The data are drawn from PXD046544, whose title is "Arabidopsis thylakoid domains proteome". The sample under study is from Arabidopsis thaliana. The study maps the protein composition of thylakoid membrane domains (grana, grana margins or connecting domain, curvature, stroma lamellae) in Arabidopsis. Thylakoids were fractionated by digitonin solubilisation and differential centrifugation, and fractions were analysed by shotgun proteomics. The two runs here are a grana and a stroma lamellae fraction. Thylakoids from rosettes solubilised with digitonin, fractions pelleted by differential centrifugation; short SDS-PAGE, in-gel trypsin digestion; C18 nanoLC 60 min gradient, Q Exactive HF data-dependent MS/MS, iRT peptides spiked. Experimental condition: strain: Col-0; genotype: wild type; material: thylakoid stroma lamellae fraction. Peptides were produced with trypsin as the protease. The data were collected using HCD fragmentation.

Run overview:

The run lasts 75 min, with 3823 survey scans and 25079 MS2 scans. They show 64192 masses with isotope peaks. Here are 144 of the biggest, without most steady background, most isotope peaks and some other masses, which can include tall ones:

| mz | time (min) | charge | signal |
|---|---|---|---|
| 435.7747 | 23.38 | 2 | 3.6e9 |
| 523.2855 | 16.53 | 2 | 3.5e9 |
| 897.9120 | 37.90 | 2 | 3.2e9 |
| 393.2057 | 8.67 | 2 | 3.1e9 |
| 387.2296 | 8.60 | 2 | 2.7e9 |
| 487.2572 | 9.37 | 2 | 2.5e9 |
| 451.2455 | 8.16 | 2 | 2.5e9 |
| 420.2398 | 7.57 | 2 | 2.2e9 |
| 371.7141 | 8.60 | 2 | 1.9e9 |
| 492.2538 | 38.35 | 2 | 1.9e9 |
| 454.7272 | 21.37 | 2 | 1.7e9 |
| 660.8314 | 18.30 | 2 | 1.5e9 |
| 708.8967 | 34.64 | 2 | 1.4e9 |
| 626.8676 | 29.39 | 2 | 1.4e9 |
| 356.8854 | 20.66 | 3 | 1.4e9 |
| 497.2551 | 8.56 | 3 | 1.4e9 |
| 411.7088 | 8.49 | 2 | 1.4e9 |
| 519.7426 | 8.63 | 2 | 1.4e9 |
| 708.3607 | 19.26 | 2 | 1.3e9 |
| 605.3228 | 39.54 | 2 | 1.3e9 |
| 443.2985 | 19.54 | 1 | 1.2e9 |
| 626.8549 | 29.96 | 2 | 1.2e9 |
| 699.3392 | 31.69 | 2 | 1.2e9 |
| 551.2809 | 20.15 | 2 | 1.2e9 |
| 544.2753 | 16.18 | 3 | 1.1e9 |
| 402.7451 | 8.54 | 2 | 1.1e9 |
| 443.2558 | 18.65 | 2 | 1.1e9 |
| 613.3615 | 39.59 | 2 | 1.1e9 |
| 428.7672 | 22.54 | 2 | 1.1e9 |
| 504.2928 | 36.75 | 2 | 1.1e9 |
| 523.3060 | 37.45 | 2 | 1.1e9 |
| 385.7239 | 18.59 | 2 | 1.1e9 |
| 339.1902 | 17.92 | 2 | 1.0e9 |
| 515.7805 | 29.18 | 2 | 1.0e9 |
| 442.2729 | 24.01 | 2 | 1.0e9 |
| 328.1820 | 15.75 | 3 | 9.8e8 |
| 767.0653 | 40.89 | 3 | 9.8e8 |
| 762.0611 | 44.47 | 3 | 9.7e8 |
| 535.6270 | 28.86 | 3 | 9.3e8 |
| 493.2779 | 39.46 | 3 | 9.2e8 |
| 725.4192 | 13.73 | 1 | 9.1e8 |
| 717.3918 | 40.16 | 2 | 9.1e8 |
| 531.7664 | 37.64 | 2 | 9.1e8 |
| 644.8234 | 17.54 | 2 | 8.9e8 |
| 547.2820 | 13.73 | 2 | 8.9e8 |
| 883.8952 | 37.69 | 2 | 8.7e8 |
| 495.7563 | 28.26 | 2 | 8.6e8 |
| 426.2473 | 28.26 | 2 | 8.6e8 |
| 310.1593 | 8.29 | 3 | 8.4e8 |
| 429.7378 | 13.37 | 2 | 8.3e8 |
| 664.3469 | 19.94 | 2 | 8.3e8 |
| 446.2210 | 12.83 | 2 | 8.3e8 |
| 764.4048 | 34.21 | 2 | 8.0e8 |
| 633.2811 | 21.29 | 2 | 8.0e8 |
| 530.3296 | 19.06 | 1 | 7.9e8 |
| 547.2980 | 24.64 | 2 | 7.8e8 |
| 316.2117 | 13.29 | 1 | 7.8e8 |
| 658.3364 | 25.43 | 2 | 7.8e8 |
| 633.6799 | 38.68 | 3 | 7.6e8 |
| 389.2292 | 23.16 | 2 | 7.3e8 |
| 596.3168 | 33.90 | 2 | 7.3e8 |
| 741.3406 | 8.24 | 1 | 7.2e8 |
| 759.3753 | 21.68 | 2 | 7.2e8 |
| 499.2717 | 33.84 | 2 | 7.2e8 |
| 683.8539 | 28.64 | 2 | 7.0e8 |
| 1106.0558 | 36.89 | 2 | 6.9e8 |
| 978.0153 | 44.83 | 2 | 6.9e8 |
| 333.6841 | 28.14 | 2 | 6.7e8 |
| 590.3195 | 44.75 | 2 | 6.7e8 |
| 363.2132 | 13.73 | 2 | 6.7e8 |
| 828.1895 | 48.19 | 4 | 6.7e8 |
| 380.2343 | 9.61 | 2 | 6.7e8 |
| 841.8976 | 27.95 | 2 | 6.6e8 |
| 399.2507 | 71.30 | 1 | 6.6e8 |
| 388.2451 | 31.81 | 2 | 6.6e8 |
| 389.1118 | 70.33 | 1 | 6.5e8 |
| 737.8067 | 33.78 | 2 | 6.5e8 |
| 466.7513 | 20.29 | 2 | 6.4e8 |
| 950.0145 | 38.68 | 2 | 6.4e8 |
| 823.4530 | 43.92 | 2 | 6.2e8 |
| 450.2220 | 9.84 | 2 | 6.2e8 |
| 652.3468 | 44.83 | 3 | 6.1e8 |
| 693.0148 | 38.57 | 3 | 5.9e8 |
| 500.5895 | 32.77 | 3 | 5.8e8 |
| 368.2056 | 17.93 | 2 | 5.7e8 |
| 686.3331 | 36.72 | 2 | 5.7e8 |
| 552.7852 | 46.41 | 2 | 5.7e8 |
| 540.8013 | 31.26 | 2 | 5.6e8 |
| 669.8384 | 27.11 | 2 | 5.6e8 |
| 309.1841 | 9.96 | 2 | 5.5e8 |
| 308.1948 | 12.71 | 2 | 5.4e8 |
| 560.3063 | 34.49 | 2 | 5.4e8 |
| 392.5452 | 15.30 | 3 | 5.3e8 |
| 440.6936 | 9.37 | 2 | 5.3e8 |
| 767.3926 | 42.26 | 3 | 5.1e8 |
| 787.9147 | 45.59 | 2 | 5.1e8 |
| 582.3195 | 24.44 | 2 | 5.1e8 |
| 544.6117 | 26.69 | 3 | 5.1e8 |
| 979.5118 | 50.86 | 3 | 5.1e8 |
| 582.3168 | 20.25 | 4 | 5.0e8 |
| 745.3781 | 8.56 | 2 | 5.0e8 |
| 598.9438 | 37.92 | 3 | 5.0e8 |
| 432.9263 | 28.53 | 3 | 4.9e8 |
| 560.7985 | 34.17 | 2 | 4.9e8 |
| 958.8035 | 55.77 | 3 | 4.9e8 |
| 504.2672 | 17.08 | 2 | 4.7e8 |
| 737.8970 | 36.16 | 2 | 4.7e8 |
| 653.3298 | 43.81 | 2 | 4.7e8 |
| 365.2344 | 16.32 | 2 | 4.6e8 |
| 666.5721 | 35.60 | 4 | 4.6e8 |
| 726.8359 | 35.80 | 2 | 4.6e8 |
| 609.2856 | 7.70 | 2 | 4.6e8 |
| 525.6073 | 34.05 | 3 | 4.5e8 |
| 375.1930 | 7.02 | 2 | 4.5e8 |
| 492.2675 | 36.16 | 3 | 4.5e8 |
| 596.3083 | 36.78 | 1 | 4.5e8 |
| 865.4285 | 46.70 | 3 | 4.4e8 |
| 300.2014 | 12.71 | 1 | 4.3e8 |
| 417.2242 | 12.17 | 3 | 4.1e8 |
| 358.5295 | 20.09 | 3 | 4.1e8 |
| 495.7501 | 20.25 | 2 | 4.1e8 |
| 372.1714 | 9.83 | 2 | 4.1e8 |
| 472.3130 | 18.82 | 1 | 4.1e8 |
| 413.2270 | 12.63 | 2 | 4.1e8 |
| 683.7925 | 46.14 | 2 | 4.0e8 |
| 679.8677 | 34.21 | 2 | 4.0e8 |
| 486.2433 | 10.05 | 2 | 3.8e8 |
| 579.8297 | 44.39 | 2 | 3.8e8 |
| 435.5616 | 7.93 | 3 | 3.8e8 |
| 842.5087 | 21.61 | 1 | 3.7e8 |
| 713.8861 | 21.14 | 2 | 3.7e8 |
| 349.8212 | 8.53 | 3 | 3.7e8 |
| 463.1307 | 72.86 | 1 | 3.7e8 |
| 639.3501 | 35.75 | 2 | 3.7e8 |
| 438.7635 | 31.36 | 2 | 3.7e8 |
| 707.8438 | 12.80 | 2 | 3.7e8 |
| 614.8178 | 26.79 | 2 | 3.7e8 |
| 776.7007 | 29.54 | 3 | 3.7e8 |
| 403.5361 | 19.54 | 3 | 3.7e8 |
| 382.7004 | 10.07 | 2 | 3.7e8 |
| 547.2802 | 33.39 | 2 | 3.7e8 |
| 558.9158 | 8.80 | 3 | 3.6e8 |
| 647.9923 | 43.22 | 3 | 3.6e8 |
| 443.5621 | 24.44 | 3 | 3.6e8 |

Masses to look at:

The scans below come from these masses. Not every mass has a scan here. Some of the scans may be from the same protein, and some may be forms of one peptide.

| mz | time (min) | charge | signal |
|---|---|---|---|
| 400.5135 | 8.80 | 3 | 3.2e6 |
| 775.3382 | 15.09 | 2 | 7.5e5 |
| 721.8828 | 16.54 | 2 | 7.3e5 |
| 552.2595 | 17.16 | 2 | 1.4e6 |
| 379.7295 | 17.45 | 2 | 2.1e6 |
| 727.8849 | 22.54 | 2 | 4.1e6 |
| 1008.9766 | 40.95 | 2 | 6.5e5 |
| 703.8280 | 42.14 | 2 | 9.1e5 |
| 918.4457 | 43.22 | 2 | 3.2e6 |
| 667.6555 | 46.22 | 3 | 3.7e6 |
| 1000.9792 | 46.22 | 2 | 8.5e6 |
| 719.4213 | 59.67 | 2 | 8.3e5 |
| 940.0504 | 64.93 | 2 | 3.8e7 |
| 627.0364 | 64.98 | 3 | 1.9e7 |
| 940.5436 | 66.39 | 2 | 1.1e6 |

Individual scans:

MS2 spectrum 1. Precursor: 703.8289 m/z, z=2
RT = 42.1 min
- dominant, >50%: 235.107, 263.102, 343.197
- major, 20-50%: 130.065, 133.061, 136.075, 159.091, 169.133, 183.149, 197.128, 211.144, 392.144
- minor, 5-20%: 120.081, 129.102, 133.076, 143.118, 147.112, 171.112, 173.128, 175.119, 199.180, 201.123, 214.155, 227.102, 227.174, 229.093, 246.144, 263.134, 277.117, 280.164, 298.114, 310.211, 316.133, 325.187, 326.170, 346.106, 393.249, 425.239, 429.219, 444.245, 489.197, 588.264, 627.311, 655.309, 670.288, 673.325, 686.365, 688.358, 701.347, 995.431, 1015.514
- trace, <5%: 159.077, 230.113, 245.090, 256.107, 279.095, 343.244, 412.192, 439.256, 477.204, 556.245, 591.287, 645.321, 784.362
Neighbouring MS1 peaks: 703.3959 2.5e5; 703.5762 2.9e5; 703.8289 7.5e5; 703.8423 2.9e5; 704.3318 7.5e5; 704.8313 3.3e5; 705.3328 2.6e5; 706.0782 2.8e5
Ions assigned:
120.081: immonium F
133.061: y1
169.133: int(PV-CO)
183.149: int(PL-CO)
197.128: int(PV)
211.144: int(PL)
227.102: int(EP)
235.107: a2
245.090: b2-H2O
246.144: y2
263.102: b2
277.117: int(FE)
310.211: int(PVL)
325.187: y3-H2O
326.170: y3-NH3
343.197: y3
392.144: b3
425.239: int(PVLS(fo))
439.256: int(EPVL)
444.245: y4
477.204: int(LS(fo)M(ox)T)
489.197: b4
588.264: b5
591.287: y5
673.325: int(PVLS(fo)M(ox)T)
701.347: b6
1015.514: y9
Leading candidate: DFEPVLS(fo)M(ox)TPLN
How sure: probable, 90%

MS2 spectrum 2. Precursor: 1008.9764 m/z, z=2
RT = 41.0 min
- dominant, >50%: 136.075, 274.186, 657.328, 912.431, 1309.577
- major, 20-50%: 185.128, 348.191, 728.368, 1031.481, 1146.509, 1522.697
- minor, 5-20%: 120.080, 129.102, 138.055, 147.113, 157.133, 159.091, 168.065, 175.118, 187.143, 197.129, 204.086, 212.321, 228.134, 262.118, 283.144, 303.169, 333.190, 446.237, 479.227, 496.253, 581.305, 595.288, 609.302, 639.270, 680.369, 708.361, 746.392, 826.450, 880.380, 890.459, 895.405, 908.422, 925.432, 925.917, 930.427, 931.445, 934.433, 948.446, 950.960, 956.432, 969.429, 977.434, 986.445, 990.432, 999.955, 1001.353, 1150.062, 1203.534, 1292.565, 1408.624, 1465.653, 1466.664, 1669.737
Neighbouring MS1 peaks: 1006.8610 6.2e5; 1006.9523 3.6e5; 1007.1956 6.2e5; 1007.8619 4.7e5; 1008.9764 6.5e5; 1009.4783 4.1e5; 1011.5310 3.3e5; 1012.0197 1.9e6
Ions assigned:
120.080: immonium F
136.075: immonium Y
157.133: a2
159.091: immonium W
175.118: y1
185.128: b2
262.118: int(FGG)
274.186: y2
348.191: b3
446.237: y4
581.305: a6
609.302: b6
657.328: y7
680.369: a7
708.361: b7
728.368: y8
912.431: y9-H2O
930.427: y9
986.445: b9
999.955: precursor-H2O++
1031.481: y10
1146.509: y11
1292.565: y12-NH3
1309.577: y12
1408.624: y13
1465.653: y14
1466.664: y14 13C
1522.697: y15
1669.737: y16
Leading candidate: ALYFGGVYDTW(ox)APGGGDVR
How sure: probable, 90%

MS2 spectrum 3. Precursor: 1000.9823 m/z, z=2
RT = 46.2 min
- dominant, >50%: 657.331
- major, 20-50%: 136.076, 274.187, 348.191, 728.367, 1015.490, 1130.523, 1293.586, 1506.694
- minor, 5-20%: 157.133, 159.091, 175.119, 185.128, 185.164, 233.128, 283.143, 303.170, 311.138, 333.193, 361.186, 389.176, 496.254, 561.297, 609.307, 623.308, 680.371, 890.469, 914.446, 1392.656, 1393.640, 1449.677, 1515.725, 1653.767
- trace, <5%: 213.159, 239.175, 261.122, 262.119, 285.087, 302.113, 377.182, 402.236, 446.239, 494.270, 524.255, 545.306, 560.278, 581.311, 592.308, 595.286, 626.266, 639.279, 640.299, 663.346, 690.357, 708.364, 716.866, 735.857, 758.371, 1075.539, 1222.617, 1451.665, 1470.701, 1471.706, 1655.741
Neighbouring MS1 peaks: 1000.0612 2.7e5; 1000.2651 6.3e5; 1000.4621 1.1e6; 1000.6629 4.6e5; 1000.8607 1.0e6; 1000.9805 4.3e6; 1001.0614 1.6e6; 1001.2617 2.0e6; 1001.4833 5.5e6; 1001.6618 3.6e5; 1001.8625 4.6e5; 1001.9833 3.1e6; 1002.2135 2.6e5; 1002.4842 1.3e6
Against scan 2, the neutral mass is about 15.99 Da lighter. Shared peaks include that scan's b3, b6, b7, y1, y2, y4, y7 and y8. Moved by the same mass: that scan's y9 to 914.446, y10 to 1015.490, y11 to 1130.523, y12 to 1293.586, y13 to 1392.656.
Ions assigned:
136.076: immonium Y
157.133: a2
159.091: immonium W
175.119: y1
185.128: b2
262.119: int(FGG)
274.187: y2
283.143: int(YF-CO)
311.138: int(YF)
348.191: b3
361.186: int(FGGV)
377.182: int(GGVY)
446.239: y4
560.278: y6
581.311: a6
609.307: b6
640.299: y7-NH3
657.331: y7
680.371: a7
690.357: b7-H2O
708.364: b7
728.367: y8
914.446: y9
1015.490: y10
1130.523: y11
1293.586: y12
1392.656: y13
1449.677: y14
1506.694: y15
1653.767: y16
Leading candidate: ALYFGGVYDTWAPGGGDVR
How sure: confident, 99%

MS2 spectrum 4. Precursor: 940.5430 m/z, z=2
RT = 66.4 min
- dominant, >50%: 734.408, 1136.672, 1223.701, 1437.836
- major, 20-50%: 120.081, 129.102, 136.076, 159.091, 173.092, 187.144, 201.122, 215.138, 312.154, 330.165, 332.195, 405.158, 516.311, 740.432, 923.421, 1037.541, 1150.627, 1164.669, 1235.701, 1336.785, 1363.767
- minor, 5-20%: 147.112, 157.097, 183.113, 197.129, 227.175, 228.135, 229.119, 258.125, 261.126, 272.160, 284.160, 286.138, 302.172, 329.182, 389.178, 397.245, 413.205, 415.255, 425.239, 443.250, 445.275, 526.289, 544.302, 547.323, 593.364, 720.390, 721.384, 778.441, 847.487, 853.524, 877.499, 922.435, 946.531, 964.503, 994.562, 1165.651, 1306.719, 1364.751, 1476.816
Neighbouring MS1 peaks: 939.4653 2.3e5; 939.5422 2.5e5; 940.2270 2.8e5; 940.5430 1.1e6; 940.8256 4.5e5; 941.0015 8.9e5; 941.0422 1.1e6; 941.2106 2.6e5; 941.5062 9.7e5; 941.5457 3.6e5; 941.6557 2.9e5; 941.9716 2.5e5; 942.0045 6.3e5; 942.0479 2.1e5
Ions assigned:
120.081: immonium F
129.102: y1-H2O
136.076: immonium Y
147.112: y1
183.113: int(LS-H2O)
187.144: a2
197.129: b2-H2O
201.122: int(LS)
215.138: b2
227.175: int(LL)
229.119: int(N(deam)L)
284.160: int(PSV)
302.172: a3
312.154: b3-H2O
330.165: b3
397.245: int(PSVI)
415.255: a4
425.239: b4-H2O
443.250: b4
526.289: b5-H2O
544.302: b5
593.364: y5
740.432: y6
853.524: y7
1136.672: y10
1223.701: y11
1336.785: y12
1437.836: y13
Leading candidate: ITN(deam)LTLSPSVIFGYLLK
How sure: confident, 99%

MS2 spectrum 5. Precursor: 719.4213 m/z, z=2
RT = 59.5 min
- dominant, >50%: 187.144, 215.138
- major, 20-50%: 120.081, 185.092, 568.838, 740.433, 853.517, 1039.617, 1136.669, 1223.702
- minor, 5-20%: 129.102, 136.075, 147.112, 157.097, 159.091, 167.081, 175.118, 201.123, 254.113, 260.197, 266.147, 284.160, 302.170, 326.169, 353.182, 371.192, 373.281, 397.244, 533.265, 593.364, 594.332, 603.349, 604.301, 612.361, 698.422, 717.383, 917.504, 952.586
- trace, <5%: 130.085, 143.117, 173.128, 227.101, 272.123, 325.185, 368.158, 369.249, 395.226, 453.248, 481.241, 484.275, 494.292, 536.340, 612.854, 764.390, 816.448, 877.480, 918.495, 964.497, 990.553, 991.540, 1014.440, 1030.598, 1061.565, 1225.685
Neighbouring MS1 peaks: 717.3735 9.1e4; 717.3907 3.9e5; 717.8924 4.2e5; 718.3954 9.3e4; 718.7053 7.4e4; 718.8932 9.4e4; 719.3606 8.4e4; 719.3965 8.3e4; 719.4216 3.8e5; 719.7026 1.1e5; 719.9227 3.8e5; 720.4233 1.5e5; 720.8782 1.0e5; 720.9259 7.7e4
Compared with scan 4, the neutral mass is about 442.24 Da lighter. Shared peaks include that scan's y1, y5, y6, y7, y10 and y11.
Ions assigned:
120.081: immonium F
129.102: y1-H2O
130.085: y1-NH3
136.075: immonium Y
147.112: y1
157.097: int(SP-CO)
167.081: int(SP-H2O)
173.128: int(LS-CO)
185.092: int(SP)
187.144: a2
201.123: int(LS)
215.138: b2
254.113: int(SPS-H2O)
260.197: y2
272.123: int(SPS)
284.160: b3-H2O
302.170: b3
368.158: int(FGY)
371.192: int(SPSV)
373.281: y3
397.244: int(PSVI)
481.241: int(IFGY)
536.340: y4
568.838: y10++
593.364: y5
603.349: y11-H2O++
740.433: y6
853.517: y7
952.586: y8
1039.617: y9
1136.669: y10
1223.702: y11
Leading candidate: TLSPSVIFGYLLK
How sure: confident, 99%

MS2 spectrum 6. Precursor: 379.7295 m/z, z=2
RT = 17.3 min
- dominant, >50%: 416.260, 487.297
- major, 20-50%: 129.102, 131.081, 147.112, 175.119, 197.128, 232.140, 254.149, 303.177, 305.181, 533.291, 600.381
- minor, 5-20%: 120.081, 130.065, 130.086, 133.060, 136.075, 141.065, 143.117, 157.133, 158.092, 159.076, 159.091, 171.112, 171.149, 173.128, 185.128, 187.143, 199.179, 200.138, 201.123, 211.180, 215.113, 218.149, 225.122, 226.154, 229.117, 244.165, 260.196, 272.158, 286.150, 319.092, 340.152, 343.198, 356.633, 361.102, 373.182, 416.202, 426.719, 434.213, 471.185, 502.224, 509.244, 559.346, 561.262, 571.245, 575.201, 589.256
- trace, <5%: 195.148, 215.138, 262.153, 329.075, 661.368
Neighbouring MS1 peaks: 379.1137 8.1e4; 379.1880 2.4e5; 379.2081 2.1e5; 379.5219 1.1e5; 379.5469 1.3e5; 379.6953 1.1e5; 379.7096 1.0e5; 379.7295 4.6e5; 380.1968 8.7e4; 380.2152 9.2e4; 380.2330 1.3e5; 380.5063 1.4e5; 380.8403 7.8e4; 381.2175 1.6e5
Ions assigned:
131.081: a2
141.065: b2-H2O
157.133: int(LA-CO)
158.092: y1-NH3
159.076: b2
175.119: y1
185.128: int(LA)
187.143: int(TL-CO)
197.128: int(TL-H2O)
215.113: y2-NH3
215.138: int(TL)
232.140: y2
244.165: a3
254.149: b3-H2O
272.158: b3
286.150: y3-NH3
303.177: y3
343.198: b4
416.260: y4
487.297: y5
600.381: y6
Leading candidate: GTLALAGR
How sure: confident, 99%

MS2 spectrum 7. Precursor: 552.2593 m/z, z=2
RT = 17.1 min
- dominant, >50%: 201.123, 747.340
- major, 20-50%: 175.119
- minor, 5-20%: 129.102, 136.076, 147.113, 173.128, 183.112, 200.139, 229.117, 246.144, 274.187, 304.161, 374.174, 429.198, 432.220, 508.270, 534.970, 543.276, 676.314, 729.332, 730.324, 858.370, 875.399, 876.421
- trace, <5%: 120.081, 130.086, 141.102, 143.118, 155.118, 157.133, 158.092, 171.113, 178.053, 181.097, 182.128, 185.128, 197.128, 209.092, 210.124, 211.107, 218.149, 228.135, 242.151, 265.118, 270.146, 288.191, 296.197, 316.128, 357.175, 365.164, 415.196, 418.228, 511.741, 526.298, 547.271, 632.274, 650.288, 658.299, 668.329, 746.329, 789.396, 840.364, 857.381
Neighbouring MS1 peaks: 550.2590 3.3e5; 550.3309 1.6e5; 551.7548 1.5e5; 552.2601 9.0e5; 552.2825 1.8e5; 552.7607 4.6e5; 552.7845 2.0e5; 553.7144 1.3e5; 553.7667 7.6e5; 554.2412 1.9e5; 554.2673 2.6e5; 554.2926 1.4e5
Ions assigned:
158.092: y1-NH3
175.119: y1
201.123: a2
211.107: b2-H2O
229.117: b2
242.151: int(IQ)
304.161: y2
316.128: int(PW(diox))
357.175: b3
374.174: y5++
415.196: y3-NH3
429.198: y6-H2O++
432.220: y3
632.274: y4-H2O
650.288: y4
729.332: y5-H2O
747.340: y5
857.381: y6-H2O
858.370: y6-NH3
875.399: y6
Leading candidate: DIQPW(diox)QER
How sure: probable, 90%

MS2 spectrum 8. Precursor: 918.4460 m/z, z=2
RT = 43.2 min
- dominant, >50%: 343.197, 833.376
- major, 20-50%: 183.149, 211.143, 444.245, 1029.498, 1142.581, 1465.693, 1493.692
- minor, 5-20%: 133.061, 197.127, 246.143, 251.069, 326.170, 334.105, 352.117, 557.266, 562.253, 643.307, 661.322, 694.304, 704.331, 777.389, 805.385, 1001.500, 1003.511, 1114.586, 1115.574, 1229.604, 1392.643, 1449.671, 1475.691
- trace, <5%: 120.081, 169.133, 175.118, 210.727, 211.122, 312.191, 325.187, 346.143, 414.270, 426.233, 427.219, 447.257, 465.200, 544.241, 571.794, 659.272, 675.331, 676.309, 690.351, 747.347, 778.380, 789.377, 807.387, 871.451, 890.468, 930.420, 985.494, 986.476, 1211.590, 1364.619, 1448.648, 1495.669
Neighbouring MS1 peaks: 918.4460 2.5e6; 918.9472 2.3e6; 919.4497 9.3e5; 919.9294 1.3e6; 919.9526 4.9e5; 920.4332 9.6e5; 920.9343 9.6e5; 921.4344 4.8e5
Compared with scan 1, the neutral mass is about 429.23 Da heavier. Shared peaks include that scan's y1, y2, y3 and y4.
Ions assigned:
120.081: immonium F
133.061: y1
169.133: int(PV-CO)
183.149: int(PL-CO)
197.127: int(PV)
211.143: int(PL)
246.143: y2
251.069: int(SM(diox))
312.191: int(TPL)
325.187: y3-H2O
326.170: y3-NH3
334.105: int(SM(diox)T-H2O)
343.197: y3
352.117: int(SM(diox)T)
426.233: y4-H2O
427.219: y4-NH3
444.245: y4
465.200: int(LSM(diox)T)
557.266: b5
571.794: b10++
661.322: int(PVLSM(diox)T)
694.304: y6
704.331: b6
747.347: b13++
789.377: y7-H2O
805.385: a7
807.387: y7
833.376: b7
930.420: b8
985.494: y9-H2O
986.476: y9-NH3
1001.500: a9
1003.511: y9
1029.498: b9
1114.586: a10
1142.581: b10
1229.604: b11
1392.643: b12
1465.693: a13
1475.691: b13-H2O
1493.692: b13
Leading candidate: GIDRDFEPVLSM(diox)TPLN
How sure: probable, 90%

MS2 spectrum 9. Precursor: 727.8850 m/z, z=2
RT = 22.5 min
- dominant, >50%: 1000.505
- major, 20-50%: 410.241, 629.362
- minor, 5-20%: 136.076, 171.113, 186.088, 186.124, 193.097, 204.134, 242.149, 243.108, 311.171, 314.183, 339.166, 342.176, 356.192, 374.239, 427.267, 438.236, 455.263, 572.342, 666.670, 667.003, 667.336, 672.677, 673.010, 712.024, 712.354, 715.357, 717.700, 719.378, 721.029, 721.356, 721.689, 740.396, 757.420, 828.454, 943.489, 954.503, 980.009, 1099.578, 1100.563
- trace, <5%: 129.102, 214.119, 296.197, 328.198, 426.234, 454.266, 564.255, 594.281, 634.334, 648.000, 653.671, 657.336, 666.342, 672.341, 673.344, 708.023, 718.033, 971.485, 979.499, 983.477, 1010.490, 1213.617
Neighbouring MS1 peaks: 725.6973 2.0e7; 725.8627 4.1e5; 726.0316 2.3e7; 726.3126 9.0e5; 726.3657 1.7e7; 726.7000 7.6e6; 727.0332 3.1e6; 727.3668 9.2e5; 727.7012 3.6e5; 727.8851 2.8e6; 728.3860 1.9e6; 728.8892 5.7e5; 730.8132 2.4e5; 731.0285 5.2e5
Ions assigned:
129.102: y1-H2O
171.113: b2
186.088: int(AN)
186.124: y2-H2O
204.134: y2
214.119: int(NV)
242.149: b3
243.108: int(GAN)
328.198: a4
339.166: b4-NH3
342.176: int(GANV)
356.192: b4
374.239: y4
426.234: int(PTGLG)
427.267: a5
438.236: b5-NH3
455.263: b5
572.342: y6
629.362: y7
719.378: precursor-NH3++
740.396: y8-NH3
757.420: y8
828.454: y9
943.489: y10
983.477: y11-NH3
1000.505: y11
1099.578: y12
1213.617: y13
Leading candidate: LGANVGS(fo)AQGPTGLGK
How sure: probable, 90%

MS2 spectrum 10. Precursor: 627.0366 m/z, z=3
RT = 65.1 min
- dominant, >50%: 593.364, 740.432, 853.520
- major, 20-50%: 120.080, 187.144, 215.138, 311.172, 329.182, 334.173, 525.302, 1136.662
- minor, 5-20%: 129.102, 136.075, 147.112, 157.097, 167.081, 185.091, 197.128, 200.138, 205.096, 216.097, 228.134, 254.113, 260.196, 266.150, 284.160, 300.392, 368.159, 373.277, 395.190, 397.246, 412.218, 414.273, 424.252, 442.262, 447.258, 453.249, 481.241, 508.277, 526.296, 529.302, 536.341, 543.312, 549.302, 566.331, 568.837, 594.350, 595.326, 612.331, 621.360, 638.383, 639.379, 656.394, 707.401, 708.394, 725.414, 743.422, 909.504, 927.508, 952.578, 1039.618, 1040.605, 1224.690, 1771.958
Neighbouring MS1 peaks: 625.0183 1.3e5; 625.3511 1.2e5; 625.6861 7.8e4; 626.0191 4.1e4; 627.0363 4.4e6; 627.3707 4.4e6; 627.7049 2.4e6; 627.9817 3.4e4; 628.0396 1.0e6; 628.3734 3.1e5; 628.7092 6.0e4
Relative to scan 4, the neutral mass is about 0.98 Da lighter. Recurring here: that scan's b2, y1, y5, y6, y7 and y10. Moved by the same mass: scan 4's b3 to 329.182, b4 to 442.262, b5 to 543.312.
Ions assigned:
120.080: immonium F
129.102: y1-H2O
136.075: immonium Y
147.112: y1
157.097: int(SP-CO)
167.081: int(SP-H2O)
185.091: int(SP)
187.144: y3++
197.128: b2-H2O
200.138: int(NL-CO)
205.096: int(FG)
215.138: b2
216.097: int(TN)
228.134: int(NL)
260.196: y2
266.150: int(PSV-H2O)
284.160: int(PSV)
311.172: b3-H2O
329.182: b3
334.173: int(GYL)
368.159: int(FGY)
373.277: y3
397.246: int(PSVI)
424.252: b4-H2O
442.262: b4
447.258: int(SVIF)
481.241: int(IFGY)
525.302: b5-H2O
536.341: y4
543.312: b5
568.837: y10++
593.364: y5
621.360: precursor-NH3+++
638.383: b6-H2O
639.379: b6-NH3
656.394: b6
725.414: b7-H2O
740.432: y6
743.422: b7
853.520: y7
909.504: b9-H2O
927.508: b9
952.578: y8
1039.618: y9
1136.662: y10
Leading candidate: ITNLTLSPSVIFGYLLK
How sure: confident, 99%

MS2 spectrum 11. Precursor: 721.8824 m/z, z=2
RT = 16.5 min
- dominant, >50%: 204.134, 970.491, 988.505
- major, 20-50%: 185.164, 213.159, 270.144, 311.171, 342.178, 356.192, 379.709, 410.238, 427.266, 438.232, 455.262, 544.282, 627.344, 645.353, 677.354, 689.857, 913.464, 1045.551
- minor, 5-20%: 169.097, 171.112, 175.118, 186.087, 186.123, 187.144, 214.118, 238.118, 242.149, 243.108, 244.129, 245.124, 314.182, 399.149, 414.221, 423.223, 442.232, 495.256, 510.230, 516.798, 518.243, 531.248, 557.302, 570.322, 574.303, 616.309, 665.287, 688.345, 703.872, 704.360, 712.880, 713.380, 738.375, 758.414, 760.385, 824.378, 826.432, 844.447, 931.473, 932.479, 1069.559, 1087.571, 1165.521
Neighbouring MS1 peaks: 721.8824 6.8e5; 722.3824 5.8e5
Against scan 9, the neutral mass is about 12.01 Da lighter. Shared peaks include that scan's b2, b3, b4, b5 and y2. Shifted by that mass: scan 9's y10 to 931.473, y11 to 988.505, y12 to 1087.571.
Ions assigned:
171.112: b2
186.087: int(AN)
186.123: y2-H2O
204.134: y2
214.118: int(NV)
242.149: b3
243.108: int(GAN)
244.129: int(VGS)
342.178: int(GANV)
356.192: b4
414.221: y9-NH3++
427.266: a5
438.232: b5-NH3
442.232: int(P(ox)TGLG)
455.262: b5
495.256: b6-NH3
544.282: y12++
570.322: y6-H2O
627.344: y7-H2O
645.353: y7
712.880: precursor-H2O++
713.380: precursor-H2O++ 13C
826.432: y9-H2O
844.447: y9
913.464: y10-H2O
931.473: y10
932.479: y10 13C
970.491: y11-H2O
988.505: y11
1069.559: y12-H2O
1087.571: y12
Leading candidate: LGANVGSAQGP(ox)TGLGK
How sure: likely, 70%

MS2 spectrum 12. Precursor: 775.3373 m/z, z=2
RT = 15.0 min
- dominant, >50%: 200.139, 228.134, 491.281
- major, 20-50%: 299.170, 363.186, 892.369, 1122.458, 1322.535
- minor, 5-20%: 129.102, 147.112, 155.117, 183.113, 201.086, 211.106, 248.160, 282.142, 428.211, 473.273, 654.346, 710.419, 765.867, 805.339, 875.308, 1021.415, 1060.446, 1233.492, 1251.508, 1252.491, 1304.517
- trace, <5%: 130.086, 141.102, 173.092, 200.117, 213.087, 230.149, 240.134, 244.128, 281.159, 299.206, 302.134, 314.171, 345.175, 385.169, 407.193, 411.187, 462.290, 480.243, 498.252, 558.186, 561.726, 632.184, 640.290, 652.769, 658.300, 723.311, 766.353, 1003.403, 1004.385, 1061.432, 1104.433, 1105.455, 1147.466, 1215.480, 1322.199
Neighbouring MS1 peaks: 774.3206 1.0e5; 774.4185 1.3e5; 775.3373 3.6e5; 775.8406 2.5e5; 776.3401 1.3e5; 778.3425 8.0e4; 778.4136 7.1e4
Ions assigned:
129.102: y1-H2O
130.086: y1-NH3
147.112: y1
173.092: int(AE-CO)
200.139: a2
201.086: int(AE)
211.106: b2-NH3
228.134: b2
230.149: y2-H2O
244.128: int(KD)
248.160: y2
281.159: b3-H2O
282.142: b3-NH3
299.170: b3
302.134: int(AET)
314.171: int(LAE)
345.175: y3-H2O
363.186: y3
407.193: int(YKD)
411.187: b4-NH3
428.211: b4
473.273: y4-H2O
491.281: y4
558.186: int(C(triox)YKD)
640.290: b6-H2O
652.769: y11-H2O++
654.346: y5
658.300: b6
805.339: y6
892.369: y7
1003.403: y8-H2O
1004.385: y8-NH3
1021.415: y8
1122.458: y9
1233.492: y10-H2O
1251.508: y10
1304.517: y11-H2O
1322.535: y11
Leading candidate: NLAETESC(triox)YKDTK
How sure: probable, 90%

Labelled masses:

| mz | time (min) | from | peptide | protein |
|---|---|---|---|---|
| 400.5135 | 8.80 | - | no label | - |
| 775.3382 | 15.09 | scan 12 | NLAETESC(triox)YKDTK | PNSL3 |
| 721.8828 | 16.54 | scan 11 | LGANVGSAQGP(ox)TGLGK (uncertain) | psbC, if the peptide is right |
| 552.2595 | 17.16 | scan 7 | DIQPW(diox)QER | psbC |
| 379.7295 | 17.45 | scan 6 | GTLALAGR | psbC |
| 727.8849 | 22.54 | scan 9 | LGANVGS(fo)AQGPTGLGK | psbC |
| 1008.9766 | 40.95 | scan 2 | ALYFGGVYDTW(ox)APGGGDVR | psbC |
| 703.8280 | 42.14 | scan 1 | DFEPVLS(fo)M(ox)TPLN | psbC |
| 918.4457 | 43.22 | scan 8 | GIDRDFEPVLSM(diox)TPLN | psbC |
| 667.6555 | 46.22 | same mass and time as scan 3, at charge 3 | ALYFGGVYDTWAPGGGDVR | psbC |
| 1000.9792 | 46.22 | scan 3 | ALYFGGVYDTWAPGGGDVR | psbC |
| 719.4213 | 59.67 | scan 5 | TLSPSVIFGYLLK | psbC |
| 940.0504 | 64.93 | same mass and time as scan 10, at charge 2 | ITNLTLSPSVIFGYLLK | psbC |
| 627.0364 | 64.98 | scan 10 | ITNLTLSPSVIFGYLLK | psbC |
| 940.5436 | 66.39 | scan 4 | ITN(deam)LTLSPSVIFGYLLK | psbC |

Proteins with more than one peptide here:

- Scans 1, 2, 3, 4, 5, 6, 7, 8, 9 and 10: 8 peptides of Photosystem II CP43 reaction center protein (psbC, P56778). These scans cover residues 19-26, 179-197, 199-215, 324-339, 383-390 and 458-473 of its 473 residues. Scan 11 may belong here too.